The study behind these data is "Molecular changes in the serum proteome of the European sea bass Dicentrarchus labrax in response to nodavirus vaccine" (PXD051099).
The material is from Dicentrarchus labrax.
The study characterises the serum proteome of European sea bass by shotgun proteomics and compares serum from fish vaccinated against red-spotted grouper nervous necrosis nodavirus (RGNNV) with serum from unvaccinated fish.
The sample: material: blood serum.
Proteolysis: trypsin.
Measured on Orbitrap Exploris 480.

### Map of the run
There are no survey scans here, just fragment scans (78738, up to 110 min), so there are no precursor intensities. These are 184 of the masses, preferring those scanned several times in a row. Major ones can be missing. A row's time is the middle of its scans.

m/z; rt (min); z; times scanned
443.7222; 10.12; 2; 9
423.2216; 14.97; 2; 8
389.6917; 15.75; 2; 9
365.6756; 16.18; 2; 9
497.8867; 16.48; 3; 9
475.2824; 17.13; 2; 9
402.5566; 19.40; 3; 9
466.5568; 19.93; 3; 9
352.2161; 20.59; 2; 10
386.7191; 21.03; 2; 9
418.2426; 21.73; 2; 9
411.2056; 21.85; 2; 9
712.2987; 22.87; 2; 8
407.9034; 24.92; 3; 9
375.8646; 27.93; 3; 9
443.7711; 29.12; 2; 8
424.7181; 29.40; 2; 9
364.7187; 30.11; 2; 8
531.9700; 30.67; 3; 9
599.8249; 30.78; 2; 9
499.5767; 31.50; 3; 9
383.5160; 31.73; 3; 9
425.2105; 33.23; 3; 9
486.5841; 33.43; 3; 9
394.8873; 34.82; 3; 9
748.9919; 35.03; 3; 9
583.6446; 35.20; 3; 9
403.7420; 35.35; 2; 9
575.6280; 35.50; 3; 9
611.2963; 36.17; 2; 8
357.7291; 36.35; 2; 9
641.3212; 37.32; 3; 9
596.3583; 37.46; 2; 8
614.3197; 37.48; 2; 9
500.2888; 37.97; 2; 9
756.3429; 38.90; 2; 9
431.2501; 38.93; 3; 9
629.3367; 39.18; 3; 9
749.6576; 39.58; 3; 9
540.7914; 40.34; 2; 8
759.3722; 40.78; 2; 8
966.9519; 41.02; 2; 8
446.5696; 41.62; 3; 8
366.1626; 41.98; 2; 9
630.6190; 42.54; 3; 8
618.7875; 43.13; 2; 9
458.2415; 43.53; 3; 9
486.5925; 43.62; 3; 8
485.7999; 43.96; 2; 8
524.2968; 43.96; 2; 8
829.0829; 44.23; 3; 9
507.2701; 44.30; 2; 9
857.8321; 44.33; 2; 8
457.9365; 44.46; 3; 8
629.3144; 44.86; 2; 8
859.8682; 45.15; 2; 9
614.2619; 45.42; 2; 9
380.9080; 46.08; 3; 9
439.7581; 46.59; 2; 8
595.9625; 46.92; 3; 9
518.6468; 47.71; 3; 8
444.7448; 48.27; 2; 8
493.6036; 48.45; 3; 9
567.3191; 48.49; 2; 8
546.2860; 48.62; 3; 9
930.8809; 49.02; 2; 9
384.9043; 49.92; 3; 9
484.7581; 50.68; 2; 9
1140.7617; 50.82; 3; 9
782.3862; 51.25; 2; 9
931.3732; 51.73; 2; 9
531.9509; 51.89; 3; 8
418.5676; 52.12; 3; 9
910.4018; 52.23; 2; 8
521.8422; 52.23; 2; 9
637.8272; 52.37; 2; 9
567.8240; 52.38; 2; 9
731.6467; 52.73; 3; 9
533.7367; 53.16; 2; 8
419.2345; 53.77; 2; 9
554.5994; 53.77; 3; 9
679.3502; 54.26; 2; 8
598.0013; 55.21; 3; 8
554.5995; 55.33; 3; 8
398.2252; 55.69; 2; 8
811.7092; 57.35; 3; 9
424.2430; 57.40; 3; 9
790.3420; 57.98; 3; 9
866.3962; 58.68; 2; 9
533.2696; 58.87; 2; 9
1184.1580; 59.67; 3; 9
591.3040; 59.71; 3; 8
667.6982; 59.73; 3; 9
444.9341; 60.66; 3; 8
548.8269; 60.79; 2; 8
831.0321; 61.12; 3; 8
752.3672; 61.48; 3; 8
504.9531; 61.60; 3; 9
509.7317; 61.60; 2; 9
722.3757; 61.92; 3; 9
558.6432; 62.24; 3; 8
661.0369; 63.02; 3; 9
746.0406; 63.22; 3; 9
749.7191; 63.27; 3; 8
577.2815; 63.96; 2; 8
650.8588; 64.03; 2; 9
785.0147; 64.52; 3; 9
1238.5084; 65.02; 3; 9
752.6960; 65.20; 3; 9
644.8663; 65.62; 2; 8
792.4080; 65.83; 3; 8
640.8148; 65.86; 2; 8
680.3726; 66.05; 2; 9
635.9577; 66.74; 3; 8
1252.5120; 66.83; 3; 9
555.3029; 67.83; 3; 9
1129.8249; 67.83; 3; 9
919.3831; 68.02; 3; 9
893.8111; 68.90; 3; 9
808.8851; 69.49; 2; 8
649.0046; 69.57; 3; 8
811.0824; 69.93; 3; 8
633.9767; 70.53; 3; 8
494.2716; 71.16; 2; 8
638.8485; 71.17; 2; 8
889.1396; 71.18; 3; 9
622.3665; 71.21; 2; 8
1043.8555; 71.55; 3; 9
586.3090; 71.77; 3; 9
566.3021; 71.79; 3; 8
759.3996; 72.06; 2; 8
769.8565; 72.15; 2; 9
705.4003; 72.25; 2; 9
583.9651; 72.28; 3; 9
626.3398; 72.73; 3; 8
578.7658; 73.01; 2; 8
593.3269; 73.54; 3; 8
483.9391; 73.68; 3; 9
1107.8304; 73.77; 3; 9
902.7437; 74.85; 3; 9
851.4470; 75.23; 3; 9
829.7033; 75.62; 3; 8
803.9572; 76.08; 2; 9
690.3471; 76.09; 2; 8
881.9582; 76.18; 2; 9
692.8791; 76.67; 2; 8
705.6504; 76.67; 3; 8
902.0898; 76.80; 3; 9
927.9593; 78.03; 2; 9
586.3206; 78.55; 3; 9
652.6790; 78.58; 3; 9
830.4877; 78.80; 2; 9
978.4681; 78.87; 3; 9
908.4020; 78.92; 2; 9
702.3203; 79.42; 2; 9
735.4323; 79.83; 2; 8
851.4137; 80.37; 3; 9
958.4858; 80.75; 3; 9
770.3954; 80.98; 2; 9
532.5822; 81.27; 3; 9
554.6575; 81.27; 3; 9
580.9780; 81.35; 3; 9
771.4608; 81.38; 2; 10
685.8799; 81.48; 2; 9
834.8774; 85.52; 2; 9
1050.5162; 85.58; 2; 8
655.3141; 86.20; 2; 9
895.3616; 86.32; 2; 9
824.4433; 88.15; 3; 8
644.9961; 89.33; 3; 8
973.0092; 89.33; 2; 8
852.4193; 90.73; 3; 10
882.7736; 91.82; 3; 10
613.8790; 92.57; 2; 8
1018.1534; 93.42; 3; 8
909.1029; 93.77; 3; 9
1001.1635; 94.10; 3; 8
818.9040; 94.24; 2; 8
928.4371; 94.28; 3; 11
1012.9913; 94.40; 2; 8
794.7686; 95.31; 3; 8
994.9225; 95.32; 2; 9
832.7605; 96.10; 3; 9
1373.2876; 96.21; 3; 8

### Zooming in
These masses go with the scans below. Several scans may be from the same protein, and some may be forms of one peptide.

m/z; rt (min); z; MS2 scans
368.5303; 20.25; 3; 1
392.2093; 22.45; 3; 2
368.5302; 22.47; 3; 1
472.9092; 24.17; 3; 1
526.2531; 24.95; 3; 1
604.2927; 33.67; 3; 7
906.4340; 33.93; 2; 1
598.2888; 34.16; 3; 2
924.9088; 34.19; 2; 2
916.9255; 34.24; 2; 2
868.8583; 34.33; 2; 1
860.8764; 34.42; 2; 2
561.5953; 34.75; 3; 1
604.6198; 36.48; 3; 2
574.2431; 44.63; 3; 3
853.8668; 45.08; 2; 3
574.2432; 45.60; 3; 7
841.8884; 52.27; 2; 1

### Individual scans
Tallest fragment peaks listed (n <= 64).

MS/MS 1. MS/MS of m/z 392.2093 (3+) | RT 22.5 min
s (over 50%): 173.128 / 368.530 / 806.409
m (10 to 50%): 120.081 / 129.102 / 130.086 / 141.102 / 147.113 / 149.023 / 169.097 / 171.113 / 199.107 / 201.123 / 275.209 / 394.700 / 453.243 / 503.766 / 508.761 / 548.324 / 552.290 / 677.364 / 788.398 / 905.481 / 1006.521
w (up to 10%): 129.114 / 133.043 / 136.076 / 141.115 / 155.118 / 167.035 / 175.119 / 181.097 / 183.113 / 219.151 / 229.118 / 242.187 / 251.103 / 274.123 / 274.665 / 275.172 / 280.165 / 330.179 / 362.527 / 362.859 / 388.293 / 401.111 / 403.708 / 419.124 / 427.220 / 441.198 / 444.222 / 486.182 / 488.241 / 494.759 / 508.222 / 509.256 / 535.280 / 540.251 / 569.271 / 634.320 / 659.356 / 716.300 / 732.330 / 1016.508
Possible peptides:
1. APTVEEC[Carbamidomethyl]LKK 0.99
Source protein: Serotransferrin (A0A8C4EEN9)
What each peak is: y1-H2O+ = 129.102, y1-NH3+ = 130.086, immonium C(cam) = 133.043, a2+ = 141.102, y1+ = 147.113, b2+ = 169.097, int. PT-CO = 171.113, int. TV-CO = 173.128, int. PT-H2O = 181.097, int. TV-H2O = 183.113, int. PT = 199.107, int. TV = 201.123, int. VE = 229.118, int. LK = 242.187, int. C[Carbamidomethyl]L = 274.123, y4++ = 274.665, y2+ = 275.209, y5-H2O++ = 330.179, y9+++ = 368.530, y3+ = 388.293, y6-H2O++ = 394.700, int. EEC[Carbamidomethyl]-H2O = 401.111, y6++ = 403.708, int. EEC[Carbamidomethyl] = 419.124, int. PTVE = 427.220, y7++ = 453.243, y8-H2O++ = 494.759, y8++ = 503.766, y4+ = 548.324, y9++ = 552.290, y5-H2O+ = 659.356, y5+ = 677.364, y6-H2O+ = 788.398, y6+ = 806.409, y7+ = 905.481, y8+ = 1006.521

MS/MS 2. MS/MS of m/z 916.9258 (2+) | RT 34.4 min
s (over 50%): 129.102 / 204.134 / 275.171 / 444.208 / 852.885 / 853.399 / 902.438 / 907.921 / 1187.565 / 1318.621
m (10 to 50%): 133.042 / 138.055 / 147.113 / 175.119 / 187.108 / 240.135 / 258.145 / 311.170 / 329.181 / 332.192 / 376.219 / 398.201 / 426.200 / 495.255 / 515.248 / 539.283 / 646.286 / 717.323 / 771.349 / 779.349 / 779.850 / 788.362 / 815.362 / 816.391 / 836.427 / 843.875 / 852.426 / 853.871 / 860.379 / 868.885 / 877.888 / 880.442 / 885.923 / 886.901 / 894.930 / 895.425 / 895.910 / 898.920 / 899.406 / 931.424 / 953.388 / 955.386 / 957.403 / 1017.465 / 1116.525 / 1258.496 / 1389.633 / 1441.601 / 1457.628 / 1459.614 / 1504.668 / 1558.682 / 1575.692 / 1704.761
Possible peptides:
1. KEADAMAVDGGQVYTAGK and a sodium ion in place of a proton (+21.982 Da), position not fixed by the fragments 0.90
Source protein: Serotransferrin (A0A8C4EEN9)
What each peak is: y1-H2O+ = 129.102, y1+ = 147.113, y2-NH3+ = 187.108, y2+ = 204.134, b2-H2O+ = 240.135, b2+ = 258.145, y3+ = 275.171, b3-H2O+ = 311.170, b3+ = 329.181, y4+ = 376.219, b4-H2O+ = 426.200, b4+ = 444.208, b5+ = 515.248, y5+ = 539.283, b6+ = 646.286, b7+ = 717.323, y16-H2O++ = 779.349, b15++ = 779.850, y16++ = 788.362, b16++ = 815.362, b8+ = 816.391, b17++ = 843.875, y17++ = 852.885, y9+ = 880.442, precursor-H2O++ = 907.921, b9+ = 953.388, y10+ = 1017.465, y11+ = 1116.525, y12+ = 1187.565, y13+ = 1318.621, y14+ = 1389.633, b14+ = 1457.628, y15+ = 1504.668, b15+ = 1558.682, y16+ = 1575.692, y17+ = 1704.761

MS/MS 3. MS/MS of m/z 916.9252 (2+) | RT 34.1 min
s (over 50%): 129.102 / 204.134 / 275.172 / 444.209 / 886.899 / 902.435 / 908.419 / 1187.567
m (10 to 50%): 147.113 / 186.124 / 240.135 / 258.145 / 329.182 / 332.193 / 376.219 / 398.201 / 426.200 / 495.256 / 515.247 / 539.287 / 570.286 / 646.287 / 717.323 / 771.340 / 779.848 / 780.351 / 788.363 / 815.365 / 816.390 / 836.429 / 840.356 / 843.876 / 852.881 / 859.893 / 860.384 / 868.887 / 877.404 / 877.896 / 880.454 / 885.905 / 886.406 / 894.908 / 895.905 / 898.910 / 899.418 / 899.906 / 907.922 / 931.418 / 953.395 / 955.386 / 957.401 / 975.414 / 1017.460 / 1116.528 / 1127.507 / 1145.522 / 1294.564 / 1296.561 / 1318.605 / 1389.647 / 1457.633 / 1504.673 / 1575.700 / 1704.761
The same precursor as scan 2 and at about the same time. Recurring here: that scan's y12+, y13+, y14+, y15+, y16+, y16++, y17+ and y17++.
Possible peptides:
1. KEADAMAVDGGQVYTAGK plus a sodium ion in place of a proton (+21.982 Da), site not determined 0.90
Source protein: Serotransferrin (A0A8C4EEN9)
What each peak is: y1-H2O+ = 129.102, y1+ = 147.113, y2-H2O+ = 186.124, y2+ = 204.134, b2-H2O+ = 240.135, b2+ = 258.145, y3+ = 275.172, b3+ = 329.182, y4+ = 376.219, b4-H2O+ = 426.200, b4+ = 444.209, b5+ = 515.247, y5+ = 539.287, b6+ = 646.287, b7+ = 717.323, b15++ = 779.848, b15++ M+1 = 780.351, y16++ = 788.363, b16++ = 815.365, b8+ = 816.390, b17++ = 843.876, y17++ = 852.881, y9+ = 880.454, precursor-H2O++ = 907.922, precursor-NH3++ = 908.419, b9+ = 953.395, y10+ = 1017.460, y11+ = 1116.528, y12+ = 1187.567, b13+ = 1294.564, y13+ = 1318.605, y14+ = 1389.647, b14+ = 1457.633, y15+ = 1504.673, y16+ = 1575.700, y17+ = 1704.761

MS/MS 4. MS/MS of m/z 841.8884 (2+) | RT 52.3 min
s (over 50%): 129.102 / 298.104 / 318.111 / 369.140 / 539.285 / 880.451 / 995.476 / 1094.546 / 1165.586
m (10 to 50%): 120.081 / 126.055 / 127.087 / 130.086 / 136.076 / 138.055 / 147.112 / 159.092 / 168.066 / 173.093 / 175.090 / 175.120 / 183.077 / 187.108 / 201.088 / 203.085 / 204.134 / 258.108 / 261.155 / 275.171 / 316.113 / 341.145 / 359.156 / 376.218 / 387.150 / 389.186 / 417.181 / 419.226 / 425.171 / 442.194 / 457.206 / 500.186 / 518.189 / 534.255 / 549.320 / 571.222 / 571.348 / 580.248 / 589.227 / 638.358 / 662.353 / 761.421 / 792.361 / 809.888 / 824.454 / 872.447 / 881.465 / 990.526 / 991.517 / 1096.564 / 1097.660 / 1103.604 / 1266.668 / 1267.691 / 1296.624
Against scan 3, this peptide measures about 150.07 Da lighter. Shared peaks include that scan's y1+, y2+, y3+, y4+, y5+ and y9+.
Possible peptides:
1. EADAMAVDGGQVYTAGK 0.99
Source protein: Serotransferrin (A0A8C4EEN9)
What each peak is: y1-H2O+ = 129.102, y1-NH3+ = 130.086, immonium Y = 136.076, y1+ = 147.112, a2+ = 173.093, int. AM-CO = 175.090, b2-H2O+ = 183.077, y2-NH3+ = 187.108, b2+ = 201.088, int. AM = 203.085, y2+ = 204.134, int. ADA = 258.108, y3+ = 275.171, b3-H2O+ = 298.104, b3+ = 316.113, int. DAM = 318.111, a4+ = 359.156, b4-H2O+ = 369.140, y4+ = 376.218, b4+ = 387.150, int. MAVD = 417.181, b5+ = 518.189, y5+ = 539.285, b6-H2O+ = 571.222, b6+ = 589.227, y9+ = 880.451, y10+ = 995.476, y11+ = 1094.546, y12+ = 1165.586, y13+ = 1296.624

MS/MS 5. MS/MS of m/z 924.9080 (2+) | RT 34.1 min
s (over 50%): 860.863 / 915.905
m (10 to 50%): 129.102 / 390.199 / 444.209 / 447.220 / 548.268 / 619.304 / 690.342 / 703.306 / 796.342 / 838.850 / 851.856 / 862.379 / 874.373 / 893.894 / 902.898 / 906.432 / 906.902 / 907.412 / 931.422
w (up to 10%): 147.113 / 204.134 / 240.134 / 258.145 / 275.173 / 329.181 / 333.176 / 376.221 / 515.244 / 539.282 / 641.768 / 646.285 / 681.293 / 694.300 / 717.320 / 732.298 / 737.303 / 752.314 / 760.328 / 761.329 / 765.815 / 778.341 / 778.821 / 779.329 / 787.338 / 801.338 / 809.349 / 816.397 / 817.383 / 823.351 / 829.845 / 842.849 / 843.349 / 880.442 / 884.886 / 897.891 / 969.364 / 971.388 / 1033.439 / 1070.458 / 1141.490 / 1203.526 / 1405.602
Compared with scan 2, this peptide measures about 15.96 Da heavier. The peaks in common include scan 2's b7+, b8+, y1+, y2+, y3+, y4+, y5+ and y9+. Shifted by that mass, divided by the ion's charge: scan 2's b9+ to 969.364, b16++ to 823.351, b17++ to 851.856, y10+ to 1033.439, y12+ to 1203.526.
Possible peptides:
1. KEADAMAVDGGQVYTAGK with a calcium ion in place of two protons (+37.947 Da); the site is not settled 0.90
Source protein: Serotransferrin (A0A8C4EEN9)
What each peak is: y1-H2O+ = 129.102, y1+ = 147.113, y2+ = 204.134, b2-H2O+ = 240.134, b2+ = 258.145, y3+ = 275.173, b3+ = 329.181, y4+ = 376.221, b4+ = 444.209, b5+ = 515.244, y5+ = 539.282, b6+ = 646.285, y14-H2O++ = 694.300, y14++ = 703.306, b7+ = 717.320, b14++ = 737.303, y15-NH3++ = 752.314, b15-H2O++ = 778.821, b15-NH3++ = 779.329, y16-H2O++ = 787.338, y16++ = 796.342, b8+ = 816.397, b16++ = 823.351, b17-H2O++ = 842.849, b17-NH3++ = 843.349, b17++ = 851.856, y17++ = 860.863, y9+ = 880.442, precursor-H2O++ = 915.905, b9+ = 969.364, y10+ = 1033.439, y12+ = 1203.526, y14+ = 1405.602

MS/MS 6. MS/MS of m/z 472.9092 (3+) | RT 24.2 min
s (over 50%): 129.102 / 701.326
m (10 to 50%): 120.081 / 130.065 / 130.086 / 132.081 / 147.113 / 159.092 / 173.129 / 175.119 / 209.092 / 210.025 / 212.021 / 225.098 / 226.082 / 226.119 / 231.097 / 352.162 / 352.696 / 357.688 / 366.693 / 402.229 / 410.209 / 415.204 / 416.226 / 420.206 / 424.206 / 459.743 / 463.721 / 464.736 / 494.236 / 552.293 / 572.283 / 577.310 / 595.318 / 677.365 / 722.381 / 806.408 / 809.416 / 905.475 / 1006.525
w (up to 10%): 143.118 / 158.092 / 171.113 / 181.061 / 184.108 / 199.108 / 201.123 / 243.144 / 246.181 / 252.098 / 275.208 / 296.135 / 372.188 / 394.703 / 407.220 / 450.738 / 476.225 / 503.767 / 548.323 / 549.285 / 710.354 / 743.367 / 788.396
Compared with scan 1, the neutral mass is about 242.10 Da heavier. Recurring here: that scan's y2+, y4+, y5+, y6+, y7+, y8+, y8++ and y9++.
Possible peptides:
1. QNAPTVEEC[Carbamidomethyl]LKK 0.99
Source protein: Serotransferrin (A0A8C4EEN9)
What each peak is: y1-H2O+ = 129.102, y1-NH3+ = 130.086, y1+ = 147.113, b2-H2O+ = 225.098, b2-NH3+ = 226.082, y2+ = 275.208, b3-H2O+ = 296.135, y6-H2O++ = 394.703, b5-H2O+ = 494.236, y8++ = 503.767, y4+ = 548.323, y9++ = 552.293, y5+ = 677.365, y6-H2O+ = 788.396, y6+ = 806.408, y7+ = 905.475, y8+ = 1006.525

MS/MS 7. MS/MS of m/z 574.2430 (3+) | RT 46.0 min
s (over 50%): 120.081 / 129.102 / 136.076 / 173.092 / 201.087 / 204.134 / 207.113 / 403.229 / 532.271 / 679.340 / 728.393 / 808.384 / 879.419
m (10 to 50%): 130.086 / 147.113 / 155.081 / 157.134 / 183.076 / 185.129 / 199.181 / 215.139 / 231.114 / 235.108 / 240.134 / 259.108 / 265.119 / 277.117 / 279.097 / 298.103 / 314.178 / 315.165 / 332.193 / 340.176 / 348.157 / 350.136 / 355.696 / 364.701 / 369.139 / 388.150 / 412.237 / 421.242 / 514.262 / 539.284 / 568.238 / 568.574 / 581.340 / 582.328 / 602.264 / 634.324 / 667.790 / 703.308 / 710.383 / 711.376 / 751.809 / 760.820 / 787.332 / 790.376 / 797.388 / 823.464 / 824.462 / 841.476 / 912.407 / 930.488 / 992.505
Possible peptides:
1. EADAMAVDGGQVYTAGK with a calcium ion in place of two protons (+37.947 Da) (unlocalised) 0.40
Source protein: Serotransferrin (A0A8C4EEN9), if the peptide is right
What each peak is: y1-H2O+ = 129.102, y1-NH3+ = 130.086, immonium Y = 136.076, y1+ = 147.113, a2+ = 173.092, b2-H2O+ = 183.076, b2+ = 201.087, y2+ = 204.134, b3-H2O+ = 298.103, b4-H2O+ = 369.139, y5+ = 539.284, precursor-H2O+++ = 568.238, precursor-H2O+++ M+1 = 568.574, y12++ = 602.264, y13++ = 667.790, y14++ = 703.308, y15-H2O++ = 751.809, y15++ = 760.820, y16-H2O++ = 787.332

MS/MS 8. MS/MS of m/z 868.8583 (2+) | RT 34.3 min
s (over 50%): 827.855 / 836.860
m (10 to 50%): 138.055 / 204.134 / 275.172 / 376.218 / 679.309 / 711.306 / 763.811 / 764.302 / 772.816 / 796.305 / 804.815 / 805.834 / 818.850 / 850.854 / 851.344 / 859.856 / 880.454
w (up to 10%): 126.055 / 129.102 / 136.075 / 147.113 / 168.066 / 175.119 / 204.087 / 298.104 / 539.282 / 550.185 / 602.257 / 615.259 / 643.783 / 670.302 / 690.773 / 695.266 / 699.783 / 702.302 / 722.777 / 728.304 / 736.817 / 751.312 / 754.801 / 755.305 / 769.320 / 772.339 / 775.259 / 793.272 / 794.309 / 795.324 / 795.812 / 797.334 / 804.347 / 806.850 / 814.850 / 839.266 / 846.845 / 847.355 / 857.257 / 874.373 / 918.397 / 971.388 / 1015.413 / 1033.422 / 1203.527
Compared with scan 4, this peptide measures about 53.94 Da heavier. Shared peaks include scan 4's y1+, y2+, y3+, y4+, y5+ and y9+.
Possible peptides:
1. EADAM[Oxidation]AVDGGQVYTAGK with a calcium ion in place of two protons (+37.947 Da); the site is not settled 0.90
Source protein: Serotransferrin (A0A8C4EEN9)
What each peak is: y1-H2O+ = 129.102, immonium Y = 136.075, y1+ = 147.113, y2+ = 204.134, y3+ = 275.172, b3-H2O+ = 298.104, y4+ = 376.218, y5+ = 539.282, y14-CH4SO++ = 679.309, y14-H2O++ = 702.302, y14++ = 711.306, b8-CH4SO+ = 793.272, y16-H2O++ = 795.324, precursor-CH4SO++ = 836.860, b8+ = 857.257, precursor-H2O++ = 859.856, y9+ = 880.454, y10-H2O+ = 1015.413, y10+ = 1033.422, y12+ = 1203.527

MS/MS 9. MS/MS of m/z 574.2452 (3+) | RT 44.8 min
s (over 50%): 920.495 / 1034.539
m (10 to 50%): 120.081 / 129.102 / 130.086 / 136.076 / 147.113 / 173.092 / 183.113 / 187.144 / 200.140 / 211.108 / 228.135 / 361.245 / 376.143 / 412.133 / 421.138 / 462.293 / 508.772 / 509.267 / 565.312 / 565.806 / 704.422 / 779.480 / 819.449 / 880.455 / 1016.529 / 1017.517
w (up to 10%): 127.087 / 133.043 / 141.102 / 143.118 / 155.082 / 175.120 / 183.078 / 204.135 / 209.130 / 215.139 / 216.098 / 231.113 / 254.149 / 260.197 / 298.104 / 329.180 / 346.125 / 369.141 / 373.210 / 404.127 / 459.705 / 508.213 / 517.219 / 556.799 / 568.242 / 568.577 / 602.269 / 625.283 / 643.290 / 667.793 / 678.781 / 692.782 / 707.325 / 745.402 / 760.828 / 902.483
Possible peptides:
1. EADAMAVDGGQVYTAGK with a potassium ion in place of a proton (+37.956 Da) (unlocalised) 0.40
Source protein: Serotransferrin (A0A8C4EEN9), if the peptide is right
What each peak is: y1-H2O+ = 129.102, y1-NH3+ = 130.086, immonium Y = 136.076, y1+ = 147.113, a2+ = 173.092, b2-H2O+ = 183.078, y2+ = 204.135, b3-H2O+ = 298.104, b4-H2O+ = 369.141, y10-H2O++ = 508.213, y10++ = 517.219, precursor-H2O+++ = 568.242, precursor-NH3+++ = 568.577, y12++ = 602.269, y13++ = 667.793, y15++ = 760.828, y9+ = 880.455

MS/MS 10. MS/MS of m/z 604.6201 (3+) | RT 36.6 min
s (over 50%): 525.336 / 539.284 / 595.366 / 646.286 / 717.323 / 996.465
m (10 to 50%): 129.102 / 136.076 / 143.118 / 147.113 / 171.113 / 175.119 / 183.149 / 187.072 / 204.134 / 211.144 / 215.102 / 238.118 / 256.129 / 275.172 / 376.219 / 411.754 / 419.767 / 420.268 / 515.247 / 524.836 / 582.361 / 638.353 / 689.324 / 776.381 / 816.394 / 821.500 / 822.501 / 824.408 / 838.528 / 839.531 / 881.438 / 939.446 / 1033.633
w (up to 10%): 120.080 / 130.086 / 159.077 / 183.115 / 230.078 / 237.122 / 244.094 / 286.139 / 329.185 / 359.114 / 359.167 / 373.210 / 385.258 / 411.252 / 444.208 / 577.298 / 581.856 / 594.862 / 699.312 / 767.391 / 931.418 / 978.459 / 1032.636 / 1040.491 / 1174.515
Relative to scan 3, the neutral mass is about 21.00 Da lighter. Shared peaks include scan 3's b6+, b7+, b8+, y1+, y2+, y3+, y4+ and y5+. Shifted by that mass: scan 3's y10+ to 996.465.
Possible peptides:
1. KEADAMAVDGGQ[Deamidated]VYTAGK 0.99
Source protein: Serotransferrin (A0A8C4EEN9)
What each peak is: y1-H2O+ = 129.102, y1-NH3+ = 130.086, immonium Y = 136.076, int. AV-CO = 143.118, y1+ = 147.113, int. AD-CO = 159.077, int. AV = 171.113, int. AD = 187.072, y2+ = 204.134, int. VD = 215.102, int. DGG = 230.078, int. GGQ[Deamidated] = 244.094, y3+ = 275.172, int. AVD = 286.139, b3+ = 329.185, b7++ = 359.167, y4+ = 376.219, b4+ = 444.208, b5+ = 515.247, y5+ = 539.284, y6+ = 638.353, b6+ = 646.286, b7-H2O+ = 699.312, b7+ = 717.323, y7+ = 767.391, b8+ = 816.394, y8+ = 824.408, y9+ = 881.438, b9+ = 931.418, y10-H2O+ = 978.459, y10+ = 996.465, b12+ = 1174.515

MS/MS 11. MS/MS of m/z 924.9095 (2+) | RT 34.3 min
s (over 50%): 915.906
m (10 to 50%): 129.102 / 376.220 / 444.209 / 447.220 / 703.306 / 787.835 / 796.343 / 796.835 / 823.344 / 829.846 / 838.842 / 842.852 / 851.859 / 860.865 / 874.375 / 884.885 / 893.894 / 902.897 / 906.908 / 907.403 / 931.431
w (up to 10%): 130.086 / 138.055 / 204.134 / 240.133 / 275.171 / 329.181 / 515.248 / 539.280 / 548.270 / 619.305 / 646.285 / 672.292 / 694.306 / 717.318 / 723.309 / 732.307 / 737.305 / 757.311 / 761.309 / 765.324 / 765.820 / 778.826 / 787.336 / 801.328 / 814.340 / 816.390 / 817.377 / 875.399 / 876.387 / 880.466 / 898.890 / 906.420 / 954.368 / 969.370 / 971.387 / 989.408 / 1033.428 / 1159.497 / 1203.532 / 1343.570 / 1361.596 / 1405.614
The same precursor as scan 5 and at about the same time. Recurring here: scan 5's y4+, y5+, y10+, y12+, y14+, y14++, y16++ and y17++.
Possible peptides:
1. KEADAMAVDGGQVYTAGK, carrying a calcium ion in place of two protons (+37.947 Da) at an undetermined site 0.90
Source protein: Serotransferrin (A0A8C4EEN9)
What each peak is: y1-H2O+ = 129.102, y1-NH3+ = 130.086, y2+ = 204.134, b2-H2O+ = 240.133, y3+ = 275.171, b3+ = 329.181, y4+ = 376.220, b4+ = 444.209, b5+ = 515.248, y5+ = 539.280, b6+ = 646.285, y14-H2O++ = 694.306, y14++ = 703.306, b7+ = 717.318, b14++ = 737.305, b15-H2O++ = 778.826, y16-H2O++ = 787.336, b15++ = 787.835, y16++ = 796.343, b16-H2O++ = 814.340, b8+ = 816.390, b16++ = 823.344, b17-H2O++ = 842.852, b17++ = 851.859, y17++ = 860.865, y9+ = 880.466, precursor-H2O++ = 915.906, b9+ = 969.370, y10+ = 1033.428, y12+ = 1203.532, y14+ = 1405.614

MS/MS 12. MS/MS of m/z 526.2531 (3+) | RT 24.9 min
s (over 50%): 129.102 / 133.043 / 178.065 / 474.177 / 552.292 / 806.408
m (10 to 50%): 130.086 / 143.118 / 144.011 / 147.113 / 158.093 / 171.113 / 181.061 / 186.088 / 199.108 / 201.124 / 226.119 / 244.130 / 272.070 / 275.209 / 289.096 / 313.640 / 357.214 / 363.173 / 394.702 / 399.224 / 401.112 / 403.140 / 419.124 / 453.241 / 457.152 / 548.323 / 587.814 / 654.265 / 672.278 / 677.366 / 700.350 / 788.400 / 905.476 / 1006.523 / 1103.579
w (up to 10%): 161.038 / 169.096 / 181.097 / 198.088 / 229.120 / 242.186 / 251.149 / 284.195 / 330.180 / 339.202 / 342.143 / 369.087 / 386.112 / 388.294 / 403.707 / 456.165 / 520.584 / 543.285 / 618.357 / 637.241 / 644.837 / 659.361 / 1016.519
Against scan 6, this peptide measures about 160.03 Da heavier. The peaks in common include scan 6's y1+, y2+, y4+, y5+, y6+, y7+, y8+ and y9++.
Possible peptides:
1. C[Carbamidomethyl]QNAPTVEEC[Carbamidomethyl]LKK 0.99
Source protein: Serotransferrin (A0A8C4EEN9)
What each peak is: y1-H2O+ = 129.102, y1-NH3+ = 130.086, a1+ = 133.043, y1+ = 147.113, int. NA-CO = 158.093, int. AP = 169.096, int. PT-CO = 171.113, int. PT-H2O = 181.097, int. NA = 186.088, int. PT = 199.108, int. TV = 201.124, int. VE = 229.120, int. LK = 242.186, b2-NH3+ = 272.070, y2+ = 275.209, b2+ = 289.096, y5-H2O++ = 330.180, b3-NH3+ = 386.112, y3+ = 388.294, y6-H2O++ = 394.702, int. EEC[Carbamidomethyl]-H2O = 401.112, b3+ = 403.140, y6++ = 403.707, int. EEC[Carbamidomethyl] = 419.124, y7++ = 453.241, b4-H2O+ = 456.165, b4-NH3+ = 457.152, b4+ = 474.177, precursor-NH3+++ = 520.584, y9-H2O++ = 543.285, y4+ = 548.323, y9++ = 552.292, y10++ = 587.814, y11++ = 644.837, b6-H2O+ = 654.265, y5-H2O+ = 659.361, b6+ = 672.278, y5+ = 677.366, y12-NH3++ = 700.350, y6-H2O+ = 788.400, y6+ = 806.408, y7+ = 905.476, y8+ = 1006.523, y9+ = 1103.579

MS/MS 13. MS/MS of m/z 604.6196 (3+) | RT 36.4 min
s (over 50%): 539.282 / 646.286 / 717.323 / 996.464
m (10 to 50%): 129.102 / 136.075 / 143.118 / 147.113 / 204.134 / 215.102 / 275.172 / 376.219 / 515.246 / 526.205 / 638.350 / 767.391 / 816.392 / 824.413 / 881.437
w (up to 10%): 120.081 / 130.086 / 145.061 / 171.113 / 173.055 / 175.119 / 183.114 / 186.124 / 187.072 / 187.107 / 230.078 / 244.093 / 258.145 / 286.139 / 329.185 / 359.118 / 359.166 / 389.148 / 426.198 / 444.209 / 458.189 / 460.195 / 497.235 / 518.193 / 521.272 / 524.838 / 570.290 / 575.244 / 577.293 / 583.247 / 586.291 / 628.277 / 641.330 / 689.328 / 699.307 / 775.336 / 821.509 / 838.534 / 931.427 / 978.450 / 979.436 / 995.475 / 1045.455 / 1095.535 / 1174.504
The same precursor as scan 10 and at about the same time. Recurring here: that scan's y3+, y4+, y5+, y6+, y7+, y8+, y9+ and y10+.
Possible peptides:
1. KEADAMAVDGGQ[Deamidated]VYTAGK 0.99
Source protein: Serotransferrin (A0A8C4EEN9)
What each peak is: y1-H2O+ = 129.102, y1-NH3+ = 130.086, immonium Y = 136.075, int. AV-CO = 143.118, int. DG-CO = 145.061, y1+ = 147.113, int. AV = 171.113, int. DG = 173.055, y2-H2O+ = 186.124, int. AD = 187.072, y2-NH3+ = 187.107, y2+ = 204.134, int. VD = 215.102, int. DGG = 230.078, int. GGQ[Deamidated] = 244.093, b2+ = 258.145, y3+ = 275.172, int. AVD = 286.139, b3+ = 329.185, int. DGGQ[Deamidated] = 359.118, b7++ = 359.166, y4+ = 376.219, int. ADAM = 389.148, b4-H2O+ = 426.198, b4+ = 444.209, b5-H2O+ = 497.235, b5+ = 515.246, y5-H2O+ = 521.272, y5+ = 539.282, b6-H2O+ = 628.277, y6+ = 638.350, b6+ = 646.286, a7+ = 689.328, b7-H2O+ = 699.307, b7+ = 717.323, y7+ = 767.391, b8+ = 816.392, y8+ = 824.413, y9+ = 881.437, b9+ = 931.427, y10-H2O+ = 978.450, y10-NH3+ = 979.436, y10+ = 996.464, b11+ = 1045.455, y11+ = 1095.535, b12+ = 1174.504

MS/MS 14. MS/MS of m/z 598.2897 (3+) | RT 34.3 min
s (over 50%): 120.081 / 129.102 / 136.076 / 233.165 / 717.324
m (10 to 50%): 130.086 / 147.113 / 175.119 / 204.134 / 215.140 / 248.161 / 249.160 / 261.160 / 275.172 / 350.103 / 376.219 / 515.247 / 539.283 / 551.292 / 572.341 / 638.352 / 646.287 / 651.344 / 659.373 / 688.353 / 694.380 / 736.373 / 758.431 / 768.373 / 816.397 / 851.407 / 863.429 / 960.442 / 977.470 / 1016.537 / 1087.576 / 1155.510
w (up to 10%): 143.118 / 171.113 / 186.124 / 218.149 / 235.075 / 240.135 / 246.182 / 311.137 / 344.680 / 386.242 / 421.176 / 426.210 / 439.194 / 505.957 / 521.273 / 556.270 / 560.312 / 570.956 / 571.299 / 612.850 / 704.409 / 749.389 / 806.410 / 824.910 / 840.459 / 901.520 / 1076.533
Compared with scan 13, this peptide measures about 18.99 Da lighter. The peaks in common include scan 13's b7+, b8+, y1+, y2+, y3+, y4+, y5+ and y6+. Shifted by that mass: that scan's b12+ to 1155.510, y10+ to 977.470, y11+ to 1076.533.
Possible peptides:
1. KEADAMAVD[Dehydrated]GGQVYTAGK 0.90
Source protein: Serotransferrin (A0A8C4EEN9)
What each peak is: y1-H2O+ = 129.102, y1-NH3+ = 130.086, immonium Y = 136.076, int. AV-CO = 143.118, y1+ = 147.113, int. AV = 171.113, y2-H2O+ = 186.124, y2+ = 204.134, b2-H2O+ = 240.135, y3+ = 275.172, int. VD[Dehydrated]GG = 311.137, y4+ = 376.219, b5+ = 515.247, y5-H2O+ = 521.273, y5+ = 539.283, y6+ = 638.352, b6+ = 646.287, b7+ = 717.324, y7-NH3+ = 749.389, y8-NH3+ = 806.410, b8+ = 816.397, y9-NH3+ = 863.429, y10-NH3+ = 960.442, y10+ = 977.470, y11+ = 1076.533, b12+ = 1155.510

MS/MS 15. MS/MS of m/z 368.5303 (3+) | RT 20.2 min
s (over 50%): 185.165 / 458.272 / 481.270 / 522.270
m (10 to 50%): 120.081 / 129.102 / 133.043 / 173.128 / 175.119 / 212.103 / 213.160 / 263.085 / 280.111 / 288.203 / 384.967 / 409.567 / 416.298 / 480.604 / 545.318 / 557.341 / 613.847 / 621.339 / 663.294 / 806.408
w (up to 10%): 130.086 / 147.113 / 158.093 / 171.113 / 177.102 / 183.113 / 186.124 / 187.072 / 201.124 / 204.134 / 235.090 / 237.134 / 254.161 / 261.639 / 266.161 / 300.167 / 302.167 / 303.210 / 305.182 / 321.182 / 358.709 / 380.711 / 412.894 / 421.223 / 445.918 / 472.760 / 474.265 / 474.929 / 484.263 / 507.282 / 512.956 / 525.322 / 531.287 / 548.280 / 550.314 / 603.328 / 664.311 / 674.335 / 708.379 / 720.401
Possible peptides: unidentified

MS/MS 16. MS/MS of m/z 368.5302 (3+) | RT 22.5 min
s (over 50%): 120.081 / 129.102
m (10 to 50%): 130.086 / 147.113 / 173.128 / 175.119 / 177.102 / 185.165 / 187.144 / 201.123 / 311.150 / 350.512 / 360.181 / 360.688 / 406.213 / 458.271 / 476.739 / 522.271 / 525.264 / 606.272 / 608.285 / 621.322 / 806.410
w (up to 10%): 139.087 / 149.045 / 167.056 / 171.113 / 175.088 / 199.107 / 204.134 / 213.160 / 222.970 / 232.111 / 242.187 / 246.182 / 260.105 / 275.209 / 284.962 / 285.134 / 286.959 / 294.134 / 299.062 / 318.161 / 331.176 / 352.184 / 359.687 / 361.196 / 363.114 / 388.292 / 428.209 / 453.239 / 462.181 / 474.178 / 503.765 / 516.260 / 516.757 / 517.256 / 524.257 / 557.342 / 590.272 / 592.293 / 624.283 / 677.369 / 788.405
Against scan 1, the neutral mass is about 71.04 Da lighter. Shared peaks include that scan's y1+, y2+, y3+, y5+, y6+, y7++ and y8++.
Possible peptides:
1. PTVEEC[Carbamidomethyl]LKK 0.90
Source protein: Serotransferrin (A0A8C4EEN9)
What each peak is: y1-H2O+ = 129.102, y1-NH3+ = 130.086, y1+ = 147.113, a2+ = 171.113, b2+ = 199.107, y2+ = 275.209, y3+ = 388.292, y7++ = 453.239, y8++ = 503.765, y5+ = 677.369, y6-H2O+ = 788.405, y6+ = 806.410

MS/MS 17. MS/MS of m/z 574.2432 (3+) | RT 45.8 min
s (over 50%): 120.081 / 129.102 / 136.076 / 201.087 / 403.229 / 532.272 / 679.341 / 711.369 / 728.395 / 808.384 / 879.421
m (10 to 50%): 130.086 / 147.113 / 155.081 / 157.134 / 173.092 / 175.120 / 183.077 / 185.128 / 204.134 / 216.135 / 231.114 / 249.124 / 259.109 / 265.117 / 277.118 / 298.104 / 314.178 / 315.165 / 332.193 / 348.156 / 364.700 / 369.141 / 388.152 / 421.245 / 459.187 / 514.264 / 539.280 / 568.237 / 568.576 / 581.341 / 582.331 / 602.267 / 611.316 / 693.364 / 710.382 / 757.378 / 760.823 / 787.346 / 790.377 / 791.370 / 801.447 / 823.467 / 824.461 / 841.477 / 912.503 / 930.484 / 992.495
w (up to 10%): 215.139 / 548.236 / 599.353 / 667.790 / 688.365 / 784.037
Possible peptides:
1. EADAMAVDGGQVYTAGK + a calcium ion in place of two protons (+37.947 Da) (site open) 0.40
Source protein: Serotransferrin (A0A8C4EEN9), if the peptide is right
What each peak is: y1-H2O+ = 129.102, y1-NH3+ = 130.086, immonium Y = 136.076, y1+ = 147.113, a2+ = 173.092, b2-H2O+ = 183.077, b2+ = 201.087, y2+ = 204.134, b3-H2O+ = 298.104, b4-H2O+ = 369.141, y5+ = 539.280, precursor-H2O+++ = 568.237, precursor-NH3+++ = 568.576, y12++ = 602.267, y13++ = 667.790, y15++ = 760.823, y16-H2O++ = 787.346

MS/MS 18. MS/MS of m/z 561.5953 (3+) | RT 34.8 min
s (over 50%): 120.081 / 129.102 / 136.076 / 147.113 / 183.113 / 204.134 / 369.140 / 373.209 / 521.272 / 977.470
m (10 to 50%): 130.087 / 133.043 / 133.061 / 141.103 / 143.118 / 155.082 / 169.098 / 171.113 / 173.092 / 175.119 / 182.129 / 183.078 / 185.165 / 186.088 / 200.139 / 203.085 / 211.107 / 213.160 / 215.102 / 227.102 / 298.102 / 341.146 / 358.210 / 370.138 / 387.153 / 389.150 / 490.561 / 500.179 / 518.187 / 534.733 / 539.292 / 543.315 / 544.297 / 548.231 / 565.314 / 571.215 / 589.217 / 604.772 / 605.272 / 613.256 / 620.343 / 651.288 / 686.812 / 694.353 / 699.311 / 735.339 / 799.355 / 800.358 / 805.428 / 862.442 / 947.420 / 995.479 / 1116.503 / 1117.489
Same neutral mass as scan 4, at another charge, but 18 min earlier. The peaks in common include that scan's b4+, b5+, b6+, y1+, y2+, y5+ and y10+.
Possible peptides:
1. EADAMAVDGGQVYTAGK 0.90
Source protein: Serotransferrin (A0A8C4EEN9)
What each peak is: y1-H2O+ = 129.102, y1-NH3+ = 130.087, immonium Y = 136.076, int. AV-CO = 143.118, y1+ = 147.113, int. AV = 171.113, a2+ = 173.092, b2-H2O+ = 183.078, int. GQ = 186.088, int. AM = 203.085, y2+ = 204.134, int. VD = 215.102, b3-H2O+ = 298.102, y4-H2O+ = 358.210, b4-H2O+ = 369.140, b4+ = 387.153, int. ADAM = 389.150, b5-H2O+ = 500.179, b5+ = 518.187, y5-H2O+ = 521.272, y5+ = 539.292, b6-H2O+ = 571.215, b6+ = 589.217, y6-H2O+ = 620.343, y8-H2O+ = 805.428, y9-H2O+ = 862.442, y10-H2O+ = 977.470, y10+ = 995.479

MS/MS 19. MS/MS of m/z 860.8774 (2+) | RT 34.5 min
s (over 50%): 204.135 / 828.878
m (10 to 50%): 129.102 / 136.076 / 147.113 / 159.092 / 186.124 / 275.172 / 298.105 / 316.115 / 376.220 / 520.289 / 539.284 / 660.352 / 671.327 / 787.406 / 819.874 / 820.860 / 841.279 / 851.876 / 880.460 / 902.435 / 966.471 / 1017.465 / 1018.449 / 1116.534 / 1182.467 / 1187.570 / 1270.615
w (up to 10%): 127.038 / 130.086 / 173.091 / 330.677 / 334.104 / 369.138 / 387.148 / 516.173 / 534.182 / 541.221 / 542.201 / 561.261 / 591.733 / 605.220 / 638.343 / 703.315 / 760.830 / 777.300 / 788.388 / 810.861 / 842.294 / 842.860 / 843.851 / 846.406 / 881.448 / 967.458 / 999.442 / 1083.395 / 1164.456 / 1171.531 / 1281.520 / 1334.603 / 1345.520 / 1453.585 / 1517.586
Compared with scan 8, the neutral mass is about 15.96 Da lighter. The peaks in common include scan 8's y1+, y2+, y3+, y4+, y5+ and y9+. Moved by the same mass, divided by the ion's charge: scan 8's y10+ to 1017.465, y12+ to 1187.570, y14++ to 703.315.
Possible peptides:
1. EADAM[Oxidation]AVDGGQVYTAGK with a sodium ion in place of a proton (+21.982 Da) (unlocalised) 0.90
Source protein: Serotransferrin (A0A8C4EEN9)
What each peak is: y1-H2O+ = 129.102, y1-NH3+ = 130.086, immonium Y = 136.076, y1+ = 147.113, a2+ = 173.091, y2-H2O+ = 186.124, y2+ = 204.135, y3+ = 275.172, b3-H2O+ = 298.105, b3+ = 316.115, int. DAM[Oxidation] = 334.104, b4-H2O+ = 369.138, y4+ = 376.220, b4+ = 387.148, b5-H2O+ = 516.173, b5+ = 534.182, y5+ = 539.284, b6+ = 605.220, y6+ = 638.343, y14-CH4SO++ = 671.327, y14++ = 703.315, y15++ = 760.830, b8-CH4SO+ = 777.300, precursor-CH4SO++ = 828.878, precursor-H2O++ = 851.876, y9+ = 880.460, y10-H2O+ = 999.442, y10+ = 1017.465, b11+ = 1083.395, y11+ = 1116.534, b12-H2O+ = 1164.456, b12+ = 1182.467, y12+ = 1187.570, y13+ = 1334.603, b13+ = 1345.520

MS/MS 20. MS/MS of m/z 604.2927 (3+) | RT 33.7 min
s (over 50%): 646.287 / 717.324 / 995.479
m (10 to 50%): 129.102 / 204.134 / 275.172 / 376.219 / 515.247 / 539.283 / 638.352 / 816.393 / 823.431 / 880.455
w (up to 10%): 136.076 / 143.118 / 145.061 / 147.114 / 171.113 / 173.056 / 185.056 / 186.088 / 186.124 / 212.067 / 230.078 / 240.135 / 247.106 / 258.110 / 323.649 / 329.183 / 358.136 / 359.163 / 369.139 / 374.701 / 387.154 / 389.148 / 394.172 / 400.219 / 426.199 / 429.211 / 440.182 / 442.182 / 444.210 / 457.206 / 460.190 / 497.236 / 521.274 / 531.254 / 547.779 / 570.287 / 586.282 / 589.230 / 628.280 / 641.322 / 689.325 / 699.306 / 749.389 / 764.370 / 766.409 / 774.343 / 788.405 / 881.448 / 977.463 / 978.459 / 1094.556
Compared with scan 13, the neutral mass is about 0.98 Da lighter. Recurring here: scan 13's b7++, b8+, y1+, y2+, y3+, y4+, y5+ and y6+. Shifted by that mass: that scan's y7+ to 766.409, y8+ to 823.431, y9+ to 880.455, y10+ to 995.479, y11+ to 1094.556.
Possible peptides:
1. KEADAMAVDGGQVYTAGK 0.99
Source protein: Serotransferrin (A0A8C4EEN9)
What each peak is: y1-H2O+ = 129.102, immonium Y = 136.076, int. AV-CO = 143.118, int. DG-CO = 145.061, y1+ = 147.114, int. AV = 171.113, int. DG = 173.056, int. GQ = 186.088, y2-H2O+ = 186.124, y2+ = 204.134, int. DGG = 230.078, b2-H2O+ = 240.135, int. ADA = 258.110, y3+ = 275.172, b6++ = 323.649, b3+ = 329.183, int. DGGQ = 358.136, b7++ = 359.163, y7-H2O++ = 374.701, y4+ = 376.219, int. EADA = 387.154, int. ADAM = 389.148, b4-H2O+ = 426.199, b4+ = 444.210, b9-H2O++ = 457.206, b5-H2O+ = 497.236, b5+ = 515.247, y5-H2O+ = 521.274, y5+ = 539.283, y11++ = 547.779, b6-H2O+ = 628.280, y6+ = 638.352, b6+ = 646.287, a7+ = 689.325, b7+ = 717.324, y7-NH3+ = 749.389, y7+ = 766.409, b8+ = 816.393, y8+ = 823.431, y9+ = 880.455, y10-H2O+ = 977.463, y10-NH3+ = 978.459, y10+ = 995.479, y11+ = 1094.556

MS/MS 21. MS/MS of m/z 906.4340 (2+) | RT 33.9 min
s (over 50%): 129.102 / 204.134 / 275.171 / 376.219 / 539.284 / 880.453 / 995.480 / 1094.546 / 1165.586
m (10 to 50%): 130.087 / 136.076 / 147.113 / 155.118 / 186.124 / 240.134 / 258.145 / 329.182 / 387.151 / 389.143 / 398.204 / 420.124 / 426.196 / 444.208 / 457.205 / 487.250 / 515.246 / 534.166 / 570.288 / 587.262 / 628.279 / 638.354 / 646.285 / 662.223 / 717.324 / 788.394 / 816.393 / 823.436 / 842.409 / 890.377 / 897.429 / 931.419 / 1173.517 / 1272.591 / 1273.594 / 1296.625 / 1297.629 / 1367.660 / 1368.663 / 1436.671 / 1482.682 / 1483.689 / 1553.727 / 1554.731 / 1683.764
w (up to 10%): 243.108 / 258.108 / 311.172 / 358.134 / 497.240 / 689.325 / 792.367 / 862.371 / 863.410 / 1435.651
Possible peptides:
1. KEADAMAVDGGQVYTAGK selected as M+1 0.99
Source protein: Serotransferrin (A0A8C4EEN9)
What each peak is: y1-H2O+ = 129.102, y1-NH3+ = 130.087, immonium Y = 136.076, y1+ = 147.113, y2-H2O+ = 186.124, y2+ = 204.134, b2-H2O+ = 240.134, int. GGQ = 243.108, int. ADA = 258.108, b2+ = 258.145, y3+ = 275.171, b3-H2O+ = 311.172, b3+ = 329.182, int. DGGQ = 358.134, y4+ = 376.219, int. EADA = 387.151, b4-H2O+ = 426.196, b4+ = 444.208, b9-H2O++ = 457.205, a5+ = 487.250, b5-H2O+ = 497.240, b5+ = 515.246, y5+ = 539.284, b12++ = 587.262, b6-H2O+ = 628.279, y6+ = 638.354, b6+ = 646.285, a7+ = 689.325, b7+ = 717.324, a8+ = 788.394, b8+ = 816.393, y8+ = 823.436, y9+ = 880.453, precursor-NH3++ = 897.429, b9+ = 931.419, y10+ = 995.480, y11+ = 1094.546, y12+ = 1165.586, b12+ = 1173.517, b13+ = 1272.591, b13+ M+1 = 1273.594, y13+ = 1296.625, y13+ M+1 = 1297.629, y14+ = 1367.660, y14+ M+1 = 1368.663, b14+ = 1435.651, y15+ = 1482.682, y15+ M+1 = 1483.689, y16+ = 1553.727, y16+ M+1 = 1554.731

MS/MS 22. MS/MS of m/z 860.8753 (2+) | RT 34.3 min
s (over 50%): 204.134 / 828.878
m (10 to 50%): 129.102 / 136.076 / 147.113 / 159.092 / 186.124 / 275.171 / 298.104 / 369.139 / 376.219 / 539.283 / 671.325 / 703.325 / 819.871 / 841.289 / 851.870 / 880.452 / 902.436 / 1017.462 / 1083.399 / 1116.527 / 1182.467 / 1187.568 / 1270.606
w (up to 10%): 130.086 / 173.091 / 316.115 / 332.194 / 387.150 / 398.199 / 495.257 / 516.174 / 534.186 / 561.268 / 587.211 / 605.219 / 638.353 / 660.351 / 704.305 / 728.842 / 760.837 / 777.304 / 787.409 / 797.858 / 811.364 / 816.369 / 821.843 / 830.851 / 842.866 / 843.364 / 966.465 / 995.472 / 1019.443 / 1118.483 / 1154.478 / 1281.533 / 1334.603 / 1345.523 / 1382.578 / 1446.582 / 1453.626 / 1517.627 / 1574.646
Same precursor as scan 19 and at about the same time. Recurring here: that scan's y6+, y9+, y10+, y11+, y12+, y13+, y14++ and y15++.
Possible peptides:
1. EADAM[Oxidation]AVDGGQVYTAGK with a sodium ion in place of a proton (+21.982 Da) (unlocalised) 0.90
Source protein: Serotransferrin (A0A8C4EEN9)
What each peak is: y1-H2O+ = 129.102, y1-NH3+ = 130.086, immonium Y = 136.076, y1+ = 147.113, a2+ = 173.091, y2-H2O+ = 186.124, y2+ = 204.134, y3+ = 275.171, b3-H2O+ = 298.104, b3+ = 316.115, b4-H2O+ = 369.139, y4+ = 376.219, b4+ = 387.150, b5-H2O+ = 516.174, b5+ = 534.186, y5+ = 539.283, b6-H2O+ = 587.211, b6+ = 605.219, y6+ = 638.353, y14-CH4SO++ = 671.325, y14++ = 703.325, y15-CH4SO++ = 728.842, y15++ = 760.837, b8-CH4SO+ = 777.304, precursor-CH4SO++ = 828.878, precursor-H2O++ = 851.870, y9+ = 880.452, y10+ = 1017.462, b11+ = 1083.399, y11+ = 1116.527, a12+ = 1154.478, b12+ = 1182.467, y12+ = 1187.568, y13-CH4SO+ = 1270.606, b13-CH4SO+ = 1281.533, y13+ = 1334.603, b13+ = 1345.523, b14-CH4SO+ = 1382.578, b14+ = 1446.582, b15-CH4SO+ = 1453.626, b15+ = 1517.627, b16+ = 1574.646

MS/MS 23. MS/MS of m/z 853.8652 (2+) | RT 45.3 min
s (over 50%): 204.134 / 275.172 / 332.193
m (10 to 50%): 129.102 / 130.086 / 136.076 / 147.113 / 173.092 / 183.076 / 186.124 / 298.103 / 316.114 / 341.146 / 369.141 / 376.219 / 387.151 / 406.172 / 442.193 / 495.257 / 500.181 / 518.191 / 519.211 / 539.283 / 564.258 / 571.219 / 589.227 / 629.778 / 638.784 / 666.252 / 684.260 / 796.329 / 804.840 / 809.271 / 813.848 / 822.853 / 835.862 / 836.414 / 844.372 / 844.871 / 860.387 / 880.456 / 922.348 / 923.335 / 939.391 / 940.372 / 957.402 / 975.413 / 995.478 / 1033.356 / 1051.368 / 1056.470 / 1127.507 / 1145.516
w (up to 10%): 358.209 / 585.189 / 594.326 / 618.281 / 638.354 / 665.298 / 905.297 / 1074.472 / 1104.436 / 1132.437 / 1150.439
Compared with scan 18, this peptide measures about 23.95 Da heavier. The peaks in common include scan 18's b4+, b5+, b6+, y1+, y2+ and y5+.
Possible peptides:
1. EADAMAVDGGQVYTAGK with an aluminium ion in place of three protons (+23.958 Da) (unlocalised) 0.90
Source protein: Serotransferrin (A0A8C4EEN9)
What each peak is: y1-H2O+ = 129.102, y1-NH3+ = 130.086, immonium Y = 136.076, y1+ = 147.113, a2+ = 173.092, b2-H2O+ = 183.076, y2-H2O+ = 186.124, y2+ = 204.134, y3+ = 275.172, b3-H2O+ = 298.103, b3+ = 316.114, y4-H2O+ = 358.209, b4-H2O+ = 369.141, y4+ = 376.219, b4+ = 387.151, b5-H2O+ = 500.181, b5+ = 518.191, y5+ = 539.283, b6-H2O+ = 571.219, b6+ = 589.227, y6+ = 638.354, b8-H2O+ = 809.271, y9+ = 880.456, b11-H2O+ = 1051.368, b12-H2O+ = 1150.439

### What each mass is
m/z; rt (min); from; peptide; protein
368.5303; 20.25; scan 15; unknown; -
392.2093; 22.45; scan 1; APTVEEC[Carbamidomethyl]LKK; Serotransferrin (A0A8C4EEN9)
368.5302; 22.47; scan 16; PTVEEC[Carbamidomethyl]LKK; Serotransferrin (A0A8C4EEN9)
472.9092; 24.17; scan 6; QNAPTVEEC[Carbamidomethyl]LKK; Serotransferrin (A0A8C4EEN9)
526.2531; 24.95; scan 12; C[Carbamidomethyl]QNAPTVEEC[Carbamidomethyl]LKK; Serotransferrin (A0A8C4EEN9)
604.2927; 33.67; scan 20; KEADAMAVDGGQVYTAGK; Serotransferrin (A0A8C4EEN9)
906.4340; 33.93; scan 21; KEADAMAVDGGQVYTAGK selected as M+1; Serotransferrin (A0A8C4EEN9)
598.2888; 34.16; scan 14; KEADAMAVD[Dehydrated]GGQVYTAGK; Serotransferrin (A0A8C4EEN9)
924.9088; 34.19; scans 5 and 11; KEADAMAVDGGQVYTAGK with a calcium ion in place of two protons (+37.947 Da); the site is not settled; Serotransferrin (A0A8C4EEN9)
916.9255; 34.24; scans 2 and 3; KEADAMAVDGGQVYTAGK and a sodium ion in place of a proton (+21.982 Da), position not fixed by the fragments; Serotransferrin (A0A8C4EEN9)
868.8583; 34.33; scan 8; EADAM[Oxidation]AVDGGQVYTAGK, carrying a calcium ion in place of two protons (+37.947 Da) at an undetermined site; Serotransferrin (A0A8C4EEN9)
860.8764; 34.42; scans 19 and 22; EADAM[Oxidation]AVDGGQVYTAGK, carrying a sodium ion in place of a proton (+21.982 Da) at an undetermined site; Serotransferrin (A0A8C4EEN9)
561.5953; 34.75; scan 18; EADAMAVDGGQVYTAGK; Serotransferrin (A0A8C4EEN9)
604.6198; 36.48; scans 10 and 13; KEADAMAVDGGQ[Deamidated]VYTAGK; Serotransferrin (A0A8C4EEN9)
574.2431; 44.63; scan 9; EADAMAVDGGQVYTAGK with a potassium ion in place of a proton (+37.956 Da); the site is not settled (only a guess); Serotransferrin (A0A8C4EEN9), if the peptide is right
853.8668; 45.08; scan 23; EADAMAVDGGQVYTAGK, carrying an aluminium ion in place of three protons (+23.958 Da) at an undetermined site; Serotransferrin (A0A8C4EEN9)
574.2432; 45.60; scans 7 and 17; EADAMAVDGGQVYTAGK plus a calcium ion in place of two protons (+37.947 Da), site not determined (only a guess); Serotransferrin (A0A8C4EEN9), if the peptide is right
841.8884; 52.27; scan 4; EADAMAVDGGQVYTAGK; Serotransferrin (A0A8C4EEN9)

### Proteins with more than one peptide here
- Scans 1, 2, 3, 4, 5, 6, 8, 10, 11, 12, 13, 14, 16, 18, 19, 20, 21, 22 and 23: 6 peptides of Serotransferrin (A0A8C4EEN9). These scans cover residues 371-383 and 387-404 of its 685 residues. Scans 7, 9 and 17 may belong here too.